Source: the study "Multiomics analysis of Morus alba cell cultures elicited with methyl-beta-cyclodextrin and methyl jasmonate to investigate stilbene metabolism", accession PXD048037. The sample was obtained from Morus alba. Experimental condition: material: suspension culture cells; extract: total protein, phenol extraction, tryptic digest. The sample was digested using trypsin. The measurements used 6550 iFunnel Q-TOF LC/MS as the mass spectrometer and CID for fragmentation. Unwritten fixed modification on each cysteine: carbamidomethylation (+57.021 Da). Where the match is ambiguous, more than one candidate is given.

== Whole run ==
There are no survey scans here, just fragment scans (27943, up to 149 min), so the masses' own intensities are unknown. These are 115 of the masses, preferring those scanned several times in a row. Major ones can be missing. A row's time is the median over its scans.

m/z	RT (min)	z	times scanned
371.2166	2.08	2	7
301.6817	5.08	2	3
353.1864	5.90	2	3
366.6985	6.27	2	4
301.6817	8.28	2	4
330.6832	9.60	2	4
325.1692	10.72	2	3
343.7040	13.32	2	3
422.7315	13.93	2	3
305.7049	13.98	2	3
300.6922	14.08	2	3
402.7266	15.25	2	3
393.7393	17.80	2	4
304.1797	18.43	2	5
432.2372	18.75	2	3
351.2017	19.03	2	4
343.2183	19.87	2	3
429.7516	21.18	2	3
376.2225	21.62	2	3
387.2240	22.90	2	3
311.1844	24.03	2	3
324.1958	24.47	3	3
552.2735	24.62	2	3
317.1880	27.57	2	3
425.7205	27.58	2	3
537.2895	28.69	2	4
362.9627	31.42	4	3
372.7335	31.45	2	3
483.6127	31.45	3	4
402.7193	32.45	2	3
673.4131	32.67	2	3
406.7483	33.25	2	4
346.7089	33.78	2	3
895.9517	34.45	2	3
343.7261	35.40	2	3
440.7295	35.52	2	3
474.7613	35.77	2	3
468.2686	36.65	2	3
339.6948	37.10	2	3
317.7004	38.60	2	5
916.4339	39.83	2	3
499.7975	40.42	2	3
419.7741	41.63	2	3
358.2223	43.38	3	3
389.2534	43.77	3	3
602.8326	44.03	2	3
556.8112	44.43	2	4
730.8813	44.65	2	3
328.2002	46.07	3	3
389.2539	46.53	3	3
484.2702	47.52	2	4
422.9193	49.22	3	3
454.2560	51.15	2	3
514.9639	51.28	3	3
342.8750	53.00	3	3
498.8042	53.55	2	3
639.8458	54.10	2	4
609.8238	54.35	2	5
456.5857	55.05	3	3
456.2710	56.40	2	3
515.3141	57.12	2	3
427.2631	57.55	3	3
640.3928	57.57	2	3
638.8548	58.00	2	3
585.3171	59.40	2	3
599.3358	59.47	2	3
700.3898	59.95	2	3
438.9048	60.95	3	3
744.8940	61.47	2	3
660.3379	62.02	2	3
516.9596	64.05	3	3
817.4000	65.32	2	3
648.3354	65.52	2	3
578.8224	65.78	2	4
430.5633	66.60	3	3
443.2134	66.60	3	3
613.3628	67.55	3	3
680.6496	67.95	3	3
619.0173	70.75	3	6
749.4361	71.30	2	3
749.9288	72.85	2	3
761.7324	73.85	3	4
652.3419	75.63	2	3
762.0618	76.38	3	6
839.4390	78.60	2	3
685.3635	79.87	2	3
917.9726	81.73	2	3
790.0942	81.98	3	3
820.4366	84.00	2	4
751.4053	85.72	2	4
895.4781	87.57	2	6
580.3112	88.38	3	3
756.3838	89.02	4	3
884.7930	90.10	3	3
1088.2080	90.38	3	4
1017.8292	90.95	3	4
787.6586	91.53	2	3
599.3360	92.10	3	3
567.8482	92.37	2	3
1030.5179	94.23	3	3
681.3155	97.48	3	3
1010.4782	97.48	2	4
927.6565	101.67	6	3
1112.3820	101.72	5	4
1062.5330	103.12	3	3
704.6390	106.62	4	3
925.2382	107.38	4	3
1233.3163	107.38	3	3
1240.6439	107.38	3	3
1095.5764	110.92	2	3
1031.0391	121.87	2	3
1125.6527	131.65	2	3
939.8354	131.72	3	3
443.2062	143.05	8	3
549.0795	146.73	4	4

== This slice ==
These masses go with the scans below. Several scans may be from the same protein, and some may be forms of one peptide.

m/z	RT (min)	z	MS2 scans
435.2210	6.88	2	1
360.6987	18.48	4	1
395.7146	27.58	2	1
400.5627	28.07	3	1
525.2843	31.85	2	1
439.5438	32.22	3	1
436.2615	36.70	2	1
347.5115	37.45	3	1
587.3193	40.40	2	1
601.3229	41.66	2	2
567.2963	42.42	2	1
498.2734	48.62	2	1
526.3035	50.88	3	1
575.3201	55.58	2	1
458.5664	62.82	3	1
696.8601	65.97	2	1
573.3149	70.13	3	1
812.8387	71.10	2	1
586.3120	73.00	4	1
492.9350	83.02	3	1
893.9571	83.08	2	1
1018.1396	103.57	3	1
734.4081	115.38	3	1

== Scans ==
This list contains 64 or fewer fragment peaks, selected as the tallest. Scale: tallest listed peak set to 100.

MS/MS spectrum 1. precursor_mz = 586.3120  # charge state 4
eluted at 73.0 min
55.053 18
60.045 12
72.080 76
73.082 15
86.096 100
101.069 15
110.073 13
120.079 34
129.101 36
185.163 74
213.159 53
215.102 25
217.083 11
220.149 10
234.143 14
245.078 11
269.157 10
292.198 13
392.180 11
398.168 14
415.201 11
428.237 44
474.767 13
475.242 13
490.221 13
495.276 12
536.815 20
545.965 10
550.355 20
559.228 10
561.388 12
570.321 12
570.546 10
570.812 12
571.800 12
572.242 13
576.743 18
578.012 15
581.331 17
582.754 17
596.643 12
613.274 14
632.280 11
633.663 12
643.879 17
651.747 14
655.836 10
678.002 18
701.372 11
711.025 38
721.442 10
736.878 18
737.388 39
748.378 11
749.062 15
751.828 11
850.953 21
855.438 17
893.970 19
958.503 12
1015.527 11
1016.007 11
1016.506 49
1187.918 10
Best candidate: VLVDESNLADFVGKPVFHAER (0.90)
Protein: Lon protease homolog, mitochondrial (L484_005699, W9SNF1, Morus notabilis)
Annotation: 855.44 [y7] | 570.32 [y10++] | 701.37 [y12++] | 736.88 [y13++] | 893.97 [y16++] | 958.50 [y17++] | 1016.01 [y18++] | 748.38 [y20+++] | 213.16 [b2] | 185.16 [a2] | 60.05 [Imm-S] | 72.08 [Imm-V] | 86.10 [Imm-L/I] | 110.07 [Imm-H] | 120.08 [Imm-F] | 73.08 [Imm-V isotope]

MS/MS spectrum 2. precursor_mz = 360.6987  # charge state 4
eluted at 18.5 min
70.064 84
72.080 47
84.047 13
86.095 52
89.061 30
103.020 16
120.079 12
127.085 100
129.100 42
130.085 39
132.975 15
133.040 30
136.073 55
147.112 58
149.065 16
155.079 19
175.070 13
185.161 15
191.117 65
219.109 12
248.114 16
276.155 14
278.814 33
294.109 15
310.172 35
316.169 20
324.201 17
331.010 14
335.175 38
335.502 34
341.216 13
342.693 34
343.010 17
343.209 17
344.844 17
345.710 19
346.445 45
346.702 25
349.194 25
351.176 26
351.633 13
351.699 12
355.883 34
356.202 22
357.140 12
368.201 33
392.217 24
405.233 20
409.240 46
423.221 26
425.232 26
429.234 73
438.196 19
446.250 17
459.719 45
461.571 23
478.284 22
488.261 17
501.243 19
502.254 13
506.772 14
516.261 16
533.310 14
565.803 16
Best candidate: GPSDQHKPAIVYK (0.99)
Protein: Acid phosphatase 1 (L484_006982, W9S6E0, Morus notabilis)
Annotation: 147.11 [y1] | 310.17 [y2] | 409.24 [y3] | 345.71 [y6++] | 478.28 [y8++] | 429.23 [y11+++] | 155.08 [b2] | 357.14 [b4] | 459.72 [b9++] | 516.26 [b10++] | 565.80 [b11++] | 129.10 [y1-H2O] | 130.09 [y1-NH3] | 392.22 [y3-NH3] | 127.09 [a2] | 70.06 [Imm-P] | 72.08 [Imm-V] | 86.10 [Imm-L/I] | 136.07 [Imm-Y]

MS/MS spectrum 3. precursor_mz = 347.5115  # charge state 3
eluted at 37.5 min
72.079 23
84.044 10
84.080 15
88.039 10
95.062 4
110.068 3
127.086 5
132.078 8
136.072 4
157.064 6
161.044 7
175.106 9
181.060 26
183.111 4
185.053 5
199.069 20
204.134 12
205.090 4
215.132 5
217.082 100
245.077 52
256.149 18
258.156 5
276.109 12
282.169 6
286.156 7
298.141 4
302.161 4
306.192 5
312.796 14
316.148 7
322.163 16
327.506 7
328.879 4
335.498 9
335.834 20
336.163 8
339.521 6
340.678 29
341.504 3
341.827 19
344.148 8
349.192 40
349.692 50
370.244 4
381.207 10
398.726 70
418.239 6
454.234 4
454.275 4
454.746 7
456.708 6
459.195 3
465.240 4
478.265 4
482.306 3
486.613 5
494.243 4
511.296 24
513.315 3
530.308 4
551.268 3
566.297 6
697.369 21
Best candidate: DEVWGHLGK (0.95)
Protein: Protein decapping 5 (L484_022940, W9QTF9, Morus notabilis)
Annotation: 204.13 [y2] | 454.28 [y4] | 511.30 [y5] | 256.15 [y5++] | 697.37 [y6] | 349.19 [y6++] | 398.73 [y7++] | 245.08 [b2] | 344.15 [b3] | 340.68 [y6-NH3++] | 454.23 [y8-H2O++] | 88.04 [a1] | 217.08 [a2] | 316.15 [a3] | 341.50 [precursor-H2O+++] | 286.16 [int(VW)] | 72.08 [Imm-V] | 84.04 [Imm-E-H2O] | 84.08 [Imm-K-NH3]

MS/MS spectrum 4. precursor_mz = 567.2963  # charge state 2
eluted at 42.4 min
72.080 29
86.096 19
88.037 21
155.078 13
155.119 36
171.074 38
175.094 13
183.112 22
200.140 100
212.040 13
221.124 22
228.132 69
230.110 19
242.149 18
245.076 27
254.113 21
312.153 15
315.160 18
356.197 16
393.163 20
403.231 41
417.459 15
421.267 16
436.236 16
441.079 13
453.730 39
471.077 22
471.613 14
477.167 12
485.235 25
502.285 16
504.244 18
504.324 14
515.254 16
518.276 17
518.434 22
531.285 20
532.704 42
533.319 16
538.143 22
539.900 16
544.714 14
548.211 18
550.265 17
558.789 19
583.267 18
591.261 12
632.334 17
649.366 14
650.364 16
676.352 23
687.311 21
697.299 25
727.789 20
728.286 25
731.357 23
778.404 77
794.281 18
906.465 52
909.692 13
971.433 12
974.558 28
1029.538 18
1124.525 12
Best candidate: NLQEFVANAK (0.80)
Protein: Uncharacterized protein (L484_002346, W9RR71, Morus notabilis), if the peptide is right
Annotation: 403.23 [y4] | 649.37 [y6] | 778.40 [y7] | 906.47 [y8] | 453.73 [y8++] | 228.13 [b2] | 356.20 [b3] | 485.24 [b4] | 315.16 [y3-NH3] | 632.33 [y6-NH3] | 200.14 [a2] | 558.79 [precursor-NH3++] | 504.24 [int(QEFV)] | 72.08 [Imm-V] | 86.10 [Imm-L/I]

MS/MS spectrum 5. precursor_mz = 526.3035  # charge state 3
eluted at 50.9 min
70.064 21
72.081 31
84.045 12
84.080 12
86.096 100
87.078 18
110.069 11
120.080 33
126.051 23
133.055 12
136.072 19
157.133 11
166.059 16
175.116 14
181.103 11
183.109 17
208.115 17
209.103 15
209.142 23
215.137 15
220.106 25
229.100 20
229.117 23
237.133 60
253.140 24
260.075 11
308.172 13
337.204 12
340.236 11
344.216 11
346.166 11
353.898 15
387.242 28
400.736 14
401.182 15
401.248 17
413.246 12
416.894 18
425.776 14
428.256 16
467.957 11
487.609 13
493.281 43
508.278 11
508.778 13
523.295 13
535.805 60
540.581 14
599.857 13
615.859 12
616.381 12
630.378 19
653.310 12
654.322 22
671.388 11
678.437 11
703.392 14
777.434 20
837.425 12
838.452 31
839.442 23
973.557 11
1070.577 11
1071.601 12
Best candidate: VHAAKPPVILDFNR (0.99)
Protein: Pre-mRNA-splicing factor SPF27-like protein (L484_017406, W9RFJ2, Morus notabilis)
Annotation: 175.12 [y1] | 777.43 [y6] | 973.56 [y8] | 535.81 [y9++] | 599.86 [y10++] | 493.28 [y13+++] | 237.13 [b2] | 308.17 [b3] | 400.74 [b8++] | 181.10 [b4-H2O++] | 209.14 [a2] | 70.06 [Imm-P] | 72.08 [Imm-V] | 84.08 [Imm-K-NH3] | 86.10 [Imm-L/I] | 110.07 [Imm-H] | 120.08 [Imm-F]

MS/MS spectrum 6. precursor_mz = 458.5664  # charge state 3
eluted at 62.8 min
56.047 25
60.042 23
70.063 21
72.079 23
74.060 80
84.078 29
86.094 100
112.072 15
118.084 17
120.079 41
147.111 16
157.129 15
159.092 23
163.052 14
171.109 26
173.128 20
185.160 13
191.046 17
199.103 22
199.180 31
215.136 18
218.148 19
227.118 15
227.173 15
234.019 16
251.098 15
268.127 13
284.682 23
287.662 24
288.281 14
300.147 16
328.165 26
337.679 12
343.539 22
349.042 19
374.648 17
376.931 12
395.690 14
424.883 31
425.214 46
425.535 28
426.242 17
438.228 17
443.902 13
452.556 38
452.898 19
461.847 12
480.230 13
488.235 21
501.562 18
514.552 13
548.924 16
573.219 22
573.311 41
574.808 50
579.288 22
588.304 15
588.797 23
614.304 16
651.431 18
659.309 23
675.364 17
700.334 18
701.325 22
Best candidate: TPSIWDTFAHAK (0.98)
Protein: Beta-glucosidase 11 (L484_007550, W9SZ74, Morus notabilis)
Annotation: 147.11 [y1] | 74.06 [y1++] | 218.15 [y2] | 426.24 [y4] | 573.31 [y5] | 337.68 [y6++] | 488.24 [y8++] | 588.30 [y10++] | 424.88 [y11+++] | 700.33 [b6] | 614.30 [b11++] | 579.29 [y10-H2O++] | 268.13 [b3-H2O] | 171.11 [a2] | 452.56 [precursor-H2O+++] | 452.90 [precursor-NH3+++] | 70.06 [Imm-P] | 86.09 [Imm-L/I] | 120.08 [Imm-F] | 159.09 [Imm-W] | 425.21 [y11+++ isotope]

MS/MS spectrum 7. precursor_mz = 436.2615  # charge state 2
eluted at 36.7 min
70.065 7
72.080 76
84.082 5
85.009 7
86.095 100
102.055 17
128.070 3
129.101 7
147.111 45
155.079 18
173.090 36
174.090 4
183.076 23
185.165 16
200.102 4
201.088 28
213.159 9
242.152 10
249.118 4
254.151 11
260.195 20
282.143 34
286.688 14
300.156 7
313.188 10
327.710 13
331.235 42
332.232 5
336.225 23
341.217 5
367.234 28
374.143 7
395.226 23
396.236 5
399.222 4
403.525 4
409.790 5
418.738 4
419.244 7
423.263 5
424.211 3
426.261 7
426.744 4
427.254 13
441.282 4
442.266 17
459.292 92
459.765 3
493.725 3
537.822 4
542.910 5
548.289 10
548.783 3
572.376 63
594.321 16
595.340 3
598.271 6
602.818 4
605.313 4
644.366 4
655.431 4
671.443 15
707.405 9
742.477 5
Best candidate: EAVIQALK (0.90)
Protein: DNA damage-inducible protein 1 (L484_023749, W9RCT4, Morus notabilis)
Annotation: 147.11 [y1] | 260.20 [y2] | 331.24 [y3] | 459.29 [y4] | 572.38 [y5] | 286.69 [y5++] | 671.44 [y6] | 336.23 [y6++] | 742.48 [y7] | 201.09 [b2] | 300.16 [b3] | 129.10 [y1-H2O] | 441.28 [y4-H2O] | 442.27 [y4-NH3] | 327.71 [y6-NH3++] | 183.08 [b2-H2O] | 282.14 [b3-H2O] | 395.23 [b4-H2O] | 594.32 [b6-H2O] | 707.41 [b7-H2O] | 102.06 [a1] | 173.09 [a2] | 427.25 [precursor-H2O++] | 185.17 [int(VI-CO)] | 200.10 [int(QA)] | 213.16 [int(VI)] | 313.19 [int(IQA)] | 341.22 [int(VIQ)] | 72.08 [Imm-V] | 84.08 [Imm-K-NH3] | 86.10 [Imm-L/I]

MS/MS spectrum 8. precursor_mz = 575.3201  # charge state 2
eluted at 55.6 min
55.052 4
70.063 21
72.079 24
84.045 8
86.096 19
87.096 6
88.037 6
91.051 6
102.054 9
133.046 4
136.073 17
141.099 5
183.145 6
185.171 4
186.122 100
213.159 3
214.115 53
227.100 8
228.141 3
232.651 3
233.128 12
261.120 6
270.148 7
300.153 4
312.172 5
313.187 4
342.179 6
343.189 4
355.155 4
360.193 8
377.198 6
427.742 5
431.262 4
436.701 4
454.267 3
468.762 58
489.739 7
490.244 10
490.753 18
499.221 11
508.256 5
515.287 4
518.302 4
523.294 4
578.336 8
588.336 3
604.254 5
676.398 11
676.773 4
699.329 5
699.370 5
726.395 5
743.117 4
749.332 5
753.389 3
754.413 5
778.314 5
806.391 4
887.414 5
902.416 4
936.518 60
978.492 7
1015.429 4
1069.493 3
Best candidate: NVPYVFVPSK (0.70)
Protein: NHP2-like protein 1 (L484_008494, W9SVL6, Morus notabilis), if the peptide is right
Annotation: 676.40 [y6] | 936.52 [y8] | 468.76 [y8++] | 518.30 [y9++] | 214.12 [b2] | 313.19 [y3-H2O] | 186.12 [a2] | 233.13 [int(PY-CO)] | 261.12 [int(PY)] | 360.19 [int(VPY)] | 70.06 [Imm-P] | 72.08 [Imm-V]

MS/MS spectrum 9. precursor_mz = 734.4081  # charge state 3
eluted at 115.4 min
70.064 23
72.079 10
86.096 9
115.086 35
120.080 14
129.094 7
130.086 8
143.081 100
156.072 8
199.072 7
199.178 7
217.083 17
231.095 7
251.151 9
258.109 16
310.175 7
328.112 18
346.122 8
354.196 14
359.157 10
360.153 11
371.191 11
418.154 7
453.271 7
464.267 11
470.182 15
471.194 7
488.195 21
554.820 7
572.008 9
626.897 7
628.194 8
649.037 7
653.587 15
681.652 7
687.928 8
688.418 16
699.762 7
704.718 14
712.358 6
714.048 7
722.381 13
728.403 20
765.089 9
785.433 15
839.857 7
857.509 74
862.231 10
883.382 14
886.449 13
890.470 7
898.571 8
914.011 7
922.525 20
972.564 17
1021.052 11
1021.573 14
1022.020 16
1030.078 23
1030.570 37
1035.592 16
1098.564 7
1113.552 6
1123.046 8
Best candidate: AADTEPLEILLHLPLLAEDK (0.85)
Protein: NHP2-like protein 1 (L484_008494, W9SVL6, Morus notabilis)
Annotation: 785.43 [y7] | 1035.59 [y9] | 687.93 [y12++] | 857.51 [y15++] | 972.56 [y17++] | 1030.08 [y18++] | 143.08 [b2] | 258.11 [b3] | 359.16 [b4] | 488.20 [b5] | 130.09 [y1-NH3] | 1021.05 [y18-H2O++] | 1021.57 [y18-NH3++] | 470.18 [b5-H2O] | 115.09 [a2] | 728.40 [precursor-H2O+++] | 199.07 [int(DT-H2O)] | 217.08 [int(DT)] | 251.15 [int(LH)] | 453.27 [int(PLEI)] | 70.06 [Imm-P] | 86.10 [Imm-L/I]

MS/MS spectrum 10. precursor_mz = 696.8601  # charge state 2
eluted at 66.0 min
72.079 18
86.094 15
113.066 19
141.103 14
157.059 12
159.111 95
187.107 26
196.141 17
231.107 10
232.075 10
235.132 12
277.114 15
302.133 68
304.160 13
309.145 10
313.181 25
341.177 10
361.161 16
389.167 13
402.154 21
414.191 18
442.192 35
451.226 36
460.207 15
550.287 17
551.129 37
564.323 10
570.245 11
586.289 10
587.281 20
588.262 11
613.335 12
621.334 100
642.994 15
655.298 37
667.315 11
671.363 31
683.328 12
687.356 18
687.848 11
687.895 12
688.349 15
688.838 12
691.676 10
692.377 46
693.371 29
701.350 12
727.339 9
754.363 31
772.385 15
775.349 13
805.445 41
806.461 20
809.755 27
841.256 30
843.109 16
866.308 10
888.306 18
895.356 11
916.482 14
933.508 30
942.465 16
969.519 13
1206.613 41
Best candidate: SVDSAQLAGLFER (0.99)
Protein: 29 kDa ribonucleoprotein B (L484_024380, W9S7Q1, Morus notabilis)
Annotation: 304.16 [y2] | 451.23 [y3] | 564.32 [y4] | 621.33 [y5] | 692.38 [y6] | 805.45 [y7] | 933.51 [y8] | 1206.61 [y11] | 187.11 [b2] | 302.13 [b3] | 389.17 [b4] | 460.21 [b5] | 588.26 [b6] | 701.35 [b7] | 772.39 [b8] | 916.48 [y8-NH3] | 442.19 [b5-H2O] | 570.25 [b6-H2O] | 683.33 [b7-H2O] | 754.36 [b8-H2O] | 159.11 [a2] | 687.85 [precursor-H2O++] | 688.35 [precursor-NH3++] | 72.08 [Imm-V] | 86.09 [Imm-L/I]

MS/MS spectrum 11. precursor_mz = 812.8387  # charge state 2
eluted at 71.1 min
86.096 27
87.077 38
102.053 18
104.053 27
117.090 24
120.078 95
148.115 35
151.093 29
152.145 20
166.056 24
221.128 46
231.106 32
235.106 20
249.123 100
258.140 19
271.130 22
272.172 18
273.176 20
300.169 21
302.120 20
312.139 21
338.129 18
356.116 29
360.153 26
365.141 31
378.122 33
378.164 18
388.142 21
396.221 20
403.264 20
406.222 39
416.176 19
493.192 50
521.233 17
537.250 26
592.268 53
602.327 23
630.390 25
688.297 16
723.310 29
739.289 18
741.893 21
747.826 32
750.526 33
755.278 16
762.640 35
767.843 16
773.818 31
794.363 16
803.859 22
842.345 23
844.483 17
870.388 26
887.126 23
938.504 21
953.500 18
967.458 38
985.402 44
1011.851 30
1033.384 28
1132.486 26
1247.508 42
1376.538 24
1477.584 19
Best candidate: FTEDFDFMAMNEK (0.99)
Protein: Protein decapping 5 (L484_022940, W9QTF9, Morus notabilis)
Annotation: 521.23 [y4] | 592.27 [y5] | 723.31 [y6] | 870.39 [y7] | 985.40 [y8] | 1132.49 [y9] | 1247.51 [y10] | 1376.54 [y11] | 1477.58 [y12] | 739.29 [y12++] | 249.12 [b2] | 378.16 [b3] | 493.19 [b4] | 755.28 [b6] | 1033.38 [b8] | 258.14 [y2-H2O] | 231.11 [b2-H2O] | 360.15 [b3-H2O] | 221.13 [a2] | 102.05 [Imm-E] | 104.05 [Imm-M] | 120.08 [Imm-F]

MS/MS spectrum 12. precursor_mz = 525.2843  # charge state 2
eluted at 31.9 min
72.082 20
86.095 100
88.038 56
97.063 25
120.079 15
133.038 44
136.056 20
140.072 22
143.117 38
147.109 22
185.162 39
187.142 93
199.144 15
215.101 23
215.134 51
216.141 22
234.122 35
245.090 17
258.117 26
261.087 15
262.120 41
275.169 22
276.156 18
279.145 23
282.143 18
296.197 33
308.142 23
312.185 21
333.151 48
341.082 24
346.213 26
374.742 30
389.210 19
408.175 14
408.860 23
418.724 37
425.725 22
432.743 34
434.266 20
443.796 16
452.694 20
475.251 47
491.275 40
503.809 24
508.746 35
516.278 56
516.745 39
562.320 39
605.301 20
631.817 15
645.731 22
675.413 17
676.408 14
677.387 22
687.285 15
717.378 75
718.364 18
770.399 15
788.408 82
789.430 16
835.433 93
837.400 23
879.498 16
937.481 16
Best candidate: ITCLAGSSLK (0.80)
Protein: p21-activated protein kinase-interacting protein 1-like protein (L484_005902, W9QJ71, Morus notabilis), if the peptide is right
Annotation: 434.27 [y4] | 491.28 [y5] | 562.32 [y6] | 675.41 [y7] | 835.43 [y8] | 187.14 [a2] | 516.28 [precursor-H2O++] | 86.10 [Imm-L/I]

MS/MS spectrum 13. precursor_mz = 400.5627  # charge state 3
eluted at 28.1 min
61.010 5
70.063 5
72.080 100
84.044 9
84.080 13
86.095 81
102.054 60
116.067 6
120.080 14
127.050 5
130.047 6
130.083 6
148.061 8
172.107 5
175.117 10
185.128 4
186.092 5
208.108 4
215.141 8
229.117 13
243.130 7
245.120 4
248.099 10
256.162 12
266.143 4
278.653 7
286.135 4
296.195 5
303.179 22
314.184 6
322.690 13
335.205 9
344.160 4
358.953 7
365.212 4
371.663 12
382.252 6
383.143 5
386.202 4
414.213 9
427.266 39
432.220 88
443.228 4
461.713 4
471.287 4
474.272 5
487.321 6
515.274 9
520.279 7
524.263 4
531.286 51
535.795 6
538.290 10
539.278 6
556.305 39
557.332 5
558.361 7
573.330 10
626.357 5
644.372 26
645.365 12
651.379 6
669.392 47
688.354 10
Best candidate: KANIELVEQR (0.99)
Protein: Protein FLX-like 3 (L484_004540, W9SJA0, Morus notabilis)
Annotation: 175.12 [y1] | 303.18 [y2] | 432.22 [y3] | 531.29 [y4] | 266.14 [y4++] | 644.37 [y5] | 322.69 [y5++] | 314.18 [b3] | 427.27 [b4] | 556.31 [b5] | 278.65 [b5++] | 669.39 [b6] | 335.21 [b6++] | 414.21 [y3-H2O] | 626.36 [y5-H2O] | 538.29 [b5-H2O] | 539.28 [b5-NH3] | 651.38 [b6-H2O] | 229.12 [int(VE)] | 72.08 [Imm-V] | 84.04 [Imm-E-H2O] | 84.08 [Imm-K-NH3] | 86.10 [Imm-L/I] | 102.05 [Imm-E]

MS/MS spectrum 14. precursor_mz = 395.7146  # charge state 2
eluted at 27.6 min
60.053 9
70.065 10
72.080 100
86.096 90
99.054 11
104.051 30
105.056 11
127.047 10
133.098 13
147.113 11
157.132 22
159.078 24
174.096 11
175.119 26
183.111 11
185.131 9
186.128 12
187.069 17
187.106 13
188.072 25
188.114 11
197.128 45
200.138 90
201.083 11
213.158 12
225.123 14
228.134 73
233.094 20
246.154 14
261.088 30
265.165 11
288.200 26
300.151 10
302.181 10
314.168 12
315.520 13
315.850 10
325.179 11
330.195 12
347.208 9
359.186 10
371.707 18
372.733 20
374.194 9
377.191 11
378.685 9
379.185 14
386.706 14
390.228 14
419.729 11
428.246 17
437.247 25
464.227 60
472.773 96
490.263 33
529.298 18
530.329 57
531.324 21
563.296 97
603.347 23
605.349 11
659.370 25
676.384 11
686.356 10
Best candidate: NLVSMAR (0.99)
Protein: Protein FLX-like 3 (L484_004540, W9SJA0, Morus notabilis)
Annotation: 175.12 [y1] | 246.15 [y2] | 464.23 [y4] | 563.30 [y5] | 676.38 [y6] | 228.13 [b2] | 359.19 [y3-H2O] | 200.14 [a2] | 386.71 [precursor-H2O++] | 72.08 [Imm-V] | 86.10 [Imm-L/I] | 104.05 [Imm-M]

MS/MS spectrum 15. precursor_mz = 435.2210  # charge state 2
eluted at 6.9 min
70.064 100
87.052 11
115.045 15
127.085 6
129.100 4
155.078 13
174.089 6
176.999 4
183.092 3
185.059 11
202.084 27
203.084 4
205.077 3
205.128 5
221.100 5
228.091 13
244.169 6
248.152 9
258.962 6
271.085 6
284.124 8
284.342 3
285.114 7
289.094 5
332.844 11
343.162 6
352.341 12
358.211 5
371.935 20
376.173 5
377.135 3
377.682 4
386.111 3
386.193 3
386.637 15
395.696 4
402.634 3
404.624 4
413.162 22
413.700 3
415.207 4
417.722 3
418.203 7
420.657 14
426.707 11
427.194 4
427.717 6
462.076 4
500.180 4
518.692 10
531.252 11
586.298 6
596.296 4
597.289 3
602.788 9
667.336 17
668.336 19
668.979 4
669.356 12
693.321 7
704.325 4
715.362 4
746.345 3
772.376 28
Best candidate: PGEEVNPK (0.98)
Protein: NHP2-like protein 1 (L484_008494, W9SVL6, Morus notabilis)
Annotation: 244.17 [y2] | 358.21 [y3] | 715.36 [y6] | 772.38 [y7] | 284.12 [b3] | 413.16 [b4] | 127.09 [a2] | 426.71 [precursor-NH3++] | 343.16 [int(EVN)] | 70.06 [Imm-P]

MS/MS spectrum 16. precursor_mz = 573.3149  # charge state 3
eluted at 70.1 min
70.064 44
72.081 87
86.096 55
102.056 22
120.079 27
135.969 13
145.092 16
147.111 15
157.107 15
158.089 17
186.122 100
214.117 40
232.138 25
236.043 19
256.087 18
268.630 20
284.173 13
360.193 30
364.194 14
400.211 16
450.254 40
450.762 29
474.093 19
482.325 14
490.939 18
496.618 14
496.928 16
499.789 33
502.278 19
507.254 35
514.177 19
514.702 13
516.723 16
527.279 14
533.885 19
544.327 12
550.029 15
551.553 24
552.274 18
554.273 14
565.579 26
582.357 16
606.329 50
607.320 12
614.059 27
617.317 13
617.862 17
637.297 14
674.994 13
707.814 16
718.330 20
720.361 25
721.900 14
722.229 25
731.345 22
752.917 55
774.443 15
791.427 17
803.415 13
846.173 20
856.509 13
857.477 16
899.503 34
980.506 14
Best candidate: no confident match

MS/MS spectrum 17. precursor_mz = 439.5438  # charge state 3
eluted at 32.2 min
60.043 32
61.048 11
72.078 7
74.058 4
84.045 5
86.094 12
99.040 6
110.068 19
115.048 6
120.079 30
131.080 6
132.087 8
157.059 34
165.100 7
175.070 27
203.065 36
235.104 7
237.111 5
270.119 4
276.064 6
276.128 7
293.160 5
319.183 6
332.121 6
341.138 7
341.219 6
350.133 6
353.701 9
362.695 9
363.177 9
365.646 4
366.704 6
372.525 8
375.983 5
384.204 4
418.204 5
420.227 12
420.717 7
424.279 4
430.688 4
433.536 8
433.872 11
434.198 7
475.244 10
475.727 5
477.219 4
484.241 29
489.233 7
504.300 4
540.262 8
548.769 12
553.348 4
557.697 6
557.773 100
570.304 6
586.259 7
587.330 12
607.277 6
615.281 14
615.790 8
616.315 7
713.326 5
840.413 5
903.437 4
Best candidate: SDFQDHPMLAR (0.85)
Protein: Pre-mRNA-splicing factor SPF27-like protein (L484_017406, W9RFJ2, Morus notabilis)
Annotation: 587.33 [y5] | 362.70 [y6++] | 484.24 [y8++] | 557.77 [y9++] | 615.28 [y10++] | 203.07 [b2] | 350.13 [b3] | 365.65 [b6++] | 570.30 [y5-NH3] | 475.73 [y8-NH3++] | 548.77 [y9-H2O++] | 332.12 [b3-H2O] | 175.07 [a2] | 433.54 [precursor-H2O+++] | 60.04 [Imm-S] | 84.05 [Imm-Q-NH3] | 86.09 [Imm-L/I] | 110.07 [Imm-H] | 120.08 [Imm-F] | 433.87 [precursor-H2O+++ isotope]

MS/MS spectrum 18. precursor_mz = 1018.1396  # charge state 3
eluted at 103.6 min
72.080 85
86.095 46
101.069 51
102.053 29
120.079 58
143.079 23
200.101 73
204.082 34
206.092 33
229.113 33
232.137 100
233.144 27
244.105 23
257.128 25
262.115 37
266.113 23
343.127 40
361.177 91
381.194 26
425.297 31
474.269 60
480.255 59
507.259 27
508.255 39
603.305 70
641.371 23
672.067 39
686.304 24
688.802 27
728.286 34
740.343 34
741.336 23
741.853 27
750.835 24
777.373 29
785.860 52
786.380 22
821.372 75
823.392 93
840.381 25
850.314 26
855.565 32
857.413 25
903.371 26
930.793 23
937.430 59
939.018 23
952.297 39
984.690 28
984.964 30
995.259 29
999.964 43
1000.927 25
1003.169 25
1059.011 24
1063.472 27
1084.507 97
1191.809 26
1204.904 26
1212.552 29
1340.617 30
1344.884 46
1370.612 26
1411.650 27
Best candidate: GFGFVTMSSIDEVEAAAQQFNGYELEGR (0.99)
Protein: 29 kDa ribonucleoprotein B (L484_024380, W9S7Q1, Morus notabilis)
Annotation: 232.14 [y2] | 361.18 [y3] | 474.27 [y4] | 603.31 [y5] | 823.39 [y7] | 937.43 [y8] | 1084.51 [y9] | 1212.55 [y10] | 1340.62 [y11] | 1411.65 [y12] | 741.85 [y13++] | 777.37 [y14++] | 262.12 [b3] | 508.26 [b5] | 740.34 [b7] | 1370.61 [b13] | 244.11 [b3-H2O] | 480.26 [a5] | 143.08 [int(AA)] | 200.10 [int(AQ)] | 72.08 [Imm-V] | 86.10 [Imm-L/I] | 101.07 [Imm-Q] | 102.05 [Imm-E] | 120.08 [Imm-F]

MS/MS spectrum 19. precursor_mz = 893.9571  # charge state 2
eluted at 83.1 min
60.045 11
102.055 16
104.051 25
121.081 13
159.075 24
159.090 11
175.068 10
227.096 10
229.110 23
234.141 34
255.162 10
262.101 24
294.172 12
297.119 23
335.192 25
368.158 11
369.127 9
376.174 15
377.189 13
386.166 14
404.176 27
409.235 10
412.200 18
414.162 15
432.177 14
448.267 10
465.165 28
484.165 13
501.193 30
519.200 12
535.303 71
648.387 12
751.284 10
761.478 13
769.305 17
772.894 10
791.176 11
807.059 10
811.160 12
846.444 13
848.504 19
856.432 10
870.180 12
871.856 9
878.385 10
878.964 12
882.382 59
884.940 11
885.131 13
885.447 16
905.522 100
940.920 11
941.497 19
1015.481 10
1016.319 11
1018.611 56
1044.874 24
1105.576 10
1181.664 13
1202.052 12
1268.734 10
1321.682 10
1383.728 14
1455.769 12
Best candidate: SSSAADSYIGSLISLTSK (0.99)
Protein: Protein decapping 5 (L484_022940, W9QTF9, Morus notabilis)
Annotation: 234.14 [y2] | 335.19 [y3] | 448.27 [y4] | 535.30 [y5] | 648.39 [y6] | 761.48 [y7] | 848.50 [y8] | 905.52 [y9] | 1018.61 [y10] | 1181.66 [y11] | 1383.73 [y13] | 175.07 [b2] | 262.10 [b3] | 404.18 [b5] | 519.20 [b6] | 769.31 [b8] | 882.38 [b9] | 386.17 [b5-H2O] | 501.19 [b6-H2O] | 751.28 [b8-H2O] | 60.05 [a1] | 884.94 [precursor-H2O++] | 885.45 [precursor-NH3++] | 159.08 [int(SA)]

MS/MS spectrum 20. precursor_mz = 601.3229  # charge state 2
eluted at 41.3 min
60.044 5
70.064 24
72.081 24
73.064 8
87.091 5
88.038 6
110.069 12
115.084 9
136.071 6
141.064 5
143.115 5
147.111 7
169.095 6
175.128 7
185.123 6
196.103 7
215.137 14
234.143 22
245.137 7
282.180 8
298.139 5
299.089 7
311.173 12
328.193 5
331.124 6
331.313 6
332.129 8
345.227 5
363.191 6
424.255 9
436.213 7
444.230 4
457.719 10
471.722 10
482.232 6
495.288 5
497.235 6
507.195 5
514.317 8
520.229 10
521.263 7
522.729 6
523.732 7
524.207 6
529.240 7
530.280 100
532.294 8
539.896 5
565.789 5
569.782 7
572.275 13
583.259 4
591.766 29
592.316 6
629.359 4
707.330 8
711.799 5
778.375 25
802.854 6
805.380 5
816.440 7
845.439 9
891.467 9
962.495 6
Best candidate: AAPALAACIESK (0.90)
Protein: WPP domain-containing protein (L484_001000, W9RR90, Morus notabilis)
Annotation: 147.11 [y1] | 234.14 [y2] | 363.19 [y3] | 707.33 [y6] | 778.38 [y7] | 891.47 [y8] | 962.50 [y9] | 530.28 [y10++] | 565.79 [y11++] | 311.17 [b4] | 424.26 [b5] | 495.29 [b6] | 115.08 [a2] | 592.32 [precursor-H2O++] | 282.18 [int(PAL)] | 60.04 [Imm-S] | 70.06 [Imm-P]

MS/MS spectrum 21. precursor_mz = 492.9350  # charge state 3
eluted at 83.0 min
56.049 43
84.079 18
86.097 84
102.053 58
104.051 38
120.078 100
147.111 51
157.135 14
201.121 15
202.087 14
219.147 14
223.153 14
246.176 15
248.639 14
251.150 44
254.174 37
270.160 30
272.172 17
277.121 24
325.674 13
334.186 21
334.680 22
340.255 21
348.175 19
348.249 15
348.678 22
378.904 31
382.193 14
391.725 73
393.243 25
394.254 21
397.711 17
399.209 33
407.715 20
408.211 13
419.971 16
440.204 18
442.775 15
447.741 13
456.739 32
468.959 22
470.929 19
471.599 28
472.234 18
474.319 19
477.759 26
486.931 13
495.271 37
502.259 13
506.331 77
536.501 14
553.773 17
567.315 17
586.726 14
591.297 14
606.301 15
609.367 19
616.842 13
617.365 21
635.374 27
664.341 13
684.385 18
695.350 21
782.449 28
Best candidate: MLHIAEFELFVK (0.99)
Protein: Mediator-associated protein 1 (L484_014842, W9QER5, Morus notabilis)
Annotation: 147.11 [y1] | 246.18 [y2] | 393.24 [y3] | 506.33 [y4] | 635.37 [y5] | 782.45 [y6] | 391.73 [y6++] | 616.84 [y10++] | 382.19 [b3] | 495.27 [b4] | 695.35 [b6] | 348.18 [b6++] | 617.37 [y5-H2O] | 447.74 [y7-NH3++] | 486.93 [precursor-H2O+++] | 223.15 [int(LH-CO)] | 251.15 [int(LH)] | 84.08 [Imm-K-NH3] | 86.10 [Imm-L/I] | 102.05 [Imm-E] | 104.05 [Imm-M] | 120.08 [Imm-F]

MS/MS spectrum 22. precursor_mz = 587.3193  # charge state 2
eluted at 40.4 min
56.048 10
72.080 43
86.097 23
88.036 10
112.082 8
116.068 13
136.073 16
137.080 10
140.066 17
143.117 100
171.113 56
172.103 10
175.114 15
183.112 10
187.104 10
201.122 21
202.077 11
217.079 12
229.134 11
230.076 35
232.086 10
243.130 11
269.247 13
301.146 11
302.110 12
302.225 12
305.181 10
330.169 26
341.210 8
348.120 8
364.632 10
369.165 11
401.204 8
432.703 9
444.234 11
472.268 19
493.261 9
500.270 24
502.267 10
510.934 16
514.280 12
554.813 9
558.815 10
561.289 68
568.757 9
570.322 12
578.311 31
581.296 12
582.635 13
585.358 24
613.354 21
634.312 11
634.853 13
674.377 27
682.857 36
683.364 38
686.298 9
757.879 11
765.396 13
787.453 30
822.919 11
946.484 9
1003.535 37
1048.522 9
Best candidate: AVSELIPSTEK (0.30)
Protein: WPP domain-containing protein (L484_001000, W9RR90, Morus notabilis), if the peptide is right
Annotation: 561.29 [y5] | 674.38 [y6] | 787.45 [y7] | 1003.54 [y9] | 502.27 [y9++] | 171.11 [b2] | 500.27 [b5] | 613.35 [b6] | 493.26 [y9-H2O++] | 143.12 [a2] | 585.36 [a6] | 578.31 [precursor-H2O++] | 72.08 [Imm-V] | 86.10 [Imm-L/I]

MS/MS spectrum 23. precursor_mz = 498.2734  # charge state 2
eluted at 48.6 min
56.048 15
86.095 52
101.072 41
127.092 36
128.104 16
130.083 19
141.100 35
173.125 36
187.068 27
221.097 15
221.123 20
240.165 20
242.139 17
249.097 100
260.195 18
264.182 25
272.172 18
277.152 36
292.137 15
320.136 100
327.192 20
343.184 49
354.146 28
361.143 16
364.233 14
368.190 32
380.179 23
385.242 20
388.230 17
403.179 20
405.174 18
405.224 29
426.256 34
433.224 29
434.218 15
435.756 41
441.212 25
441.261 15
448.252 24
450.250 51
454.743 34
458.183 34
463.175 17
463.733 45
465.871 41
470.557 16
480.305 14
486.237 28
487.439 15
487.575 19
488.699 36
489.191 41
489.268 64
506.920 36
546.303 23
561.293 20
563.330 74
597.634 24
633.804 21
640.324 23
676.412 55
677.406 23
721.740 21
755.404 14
Best candidate: (-17.03)-QHAIIQFR (0.90)
Protein: FHA domain-containing protein DDL (L484_017800, W9QXP5, Morus notabilis)
Annotation: 450.25 [y3] | 563.33 [y4] | 676.41 [y5] | 249.10 [b2] | 320.14 [b3] | 433.22 [b4] | 546.30 [b5] | 292.14 [a3] | 405.22 [a4] | 489.27 [precursor-H2O++] | 86.10 [Imm-L/I] | 101.07 [Imm-Q]

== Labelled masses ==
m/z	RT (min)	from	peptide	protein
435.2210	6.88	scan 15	PGEEVNPK	NHP2-like protein 1 (W9SVL6)
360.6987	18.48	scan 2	GPSDQHKPAIVYK	Acid phosphatase 1 (W9S6E0)
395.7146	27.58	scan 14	NLVSMAR	Protein FLX-like 3 (W9SJA0)
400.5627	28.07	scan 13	KANIELVEQR	Protein FLX-like 3 (W9SJA0)
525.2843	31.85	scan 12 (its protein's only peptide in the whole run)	ITCLAGSSLK (uncertain)	p21-activated protein kinase-interacting protein 1-like protein (W9QJ71), if the peptide is right (rests on one peptide)
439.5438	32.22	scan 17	SDFQDHPMLAR	Pre-mRNA-splicing factor SPF27-like protein (W9RFJ2)
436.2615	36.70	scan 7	EAVIQALK	DNA damage-inducible protein 1 (W9RCT4)
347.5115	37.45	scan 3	DEVWGHLGK	Protein decapping 5 (W9QTF9)
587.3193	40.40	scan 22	AVSELIPSTEK (only a guess)	WPP domain-containing protein (W9RR90), if the peptide is right
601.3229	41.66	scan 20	AAPALAACIESK	WPP domain-containing protein (W9RR90)
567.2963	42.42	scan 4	NLQEFVANAK (uncertain)	Uncharacterized protein (W9RR71), if the peptide is right
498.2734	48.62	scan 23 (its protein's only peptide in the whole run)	(-17.03)-QHAIIQFR	FHA domain-containing protein DDL (W9QXP5) (rests on one peptide)
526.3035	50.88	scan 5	VHAAKPPVILDFNR	Pre-mRNA-splicing factor SPF27-like protein (W9RFJ2)
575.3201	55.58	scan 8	NVPYVFVPSK (uncertain)	NHP2-like protein 1 (W9SVL6), if the peptide is right
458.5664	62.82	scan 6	TPSIWDTFAHAK	Beta-glucosidase 11 (W9SZ74)
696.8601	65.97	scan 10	SVDSAQLAGLFER	29 kDa ribonucleoprotein B (W9S7Q1)
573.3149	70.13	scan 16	unknown	-
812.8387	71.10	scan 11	FTEDFDFMAMNEK	Protein decapping 5 (W9QTF9)
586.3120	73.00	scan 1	VLVDESNLADFVGKPVFHAER	Lon protease homolog, mitochondrial (W9SNF1)
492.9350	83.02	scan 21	MLHIAEFELFVK	Mediator-associated protein 1 (W9QER5)
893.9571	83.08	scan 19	SSSAADSYIGSLISLTSK	Protein decapping 5 (W9QTF9)
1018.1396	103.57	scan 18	GFGFVTMSSIDEVEAAAQQFNGYELEGR	29 kDa ribonucleoprotein B (W9S7Q1)
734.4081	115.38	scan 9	AADTEPLEILLHLPLLAEDK	NHP2-like protein 1 (W9SVL6)

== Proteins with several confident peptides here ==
- Scans 3, 11 and 19: 3 peptides of Protein decapping 5 (L484_022940, W9QTF9, Morus notabilis). These scans cover residues 9-26, 446-458 and 462-470 of its 586 residues.
- Scans 5 and 17: 2 peptides of Pre-mRNA-splicing factor SPF27-like protein (L484_017406, W9RFJ2, Morus notabilis). These scans cover residues 81-91 and 96-109 of its 239 residues.
- Scans 9 and 15: 2 peptides of NHP2-like protein 1 (L484_008494, W9SVL6, Morus notabilis). These scans cover residues 64-71 and 119-138 of its 190 residues. Scan 8 may belong here too.
- Scans 10 and 18: 2 peptides of 29 kDa ribonucleoprotein B (L484_024380, W9S7Q1, Morus notabilis). These scans cover residues 112-124 and 144-171 of its 296 residues.
- Scans 13 and 14: 2 peptides of Protein FLX-like 3 (L484_004540, W9SJA0, Morus notabilis). These scans cover residues 186-195 and 201-207 of its 280 residues.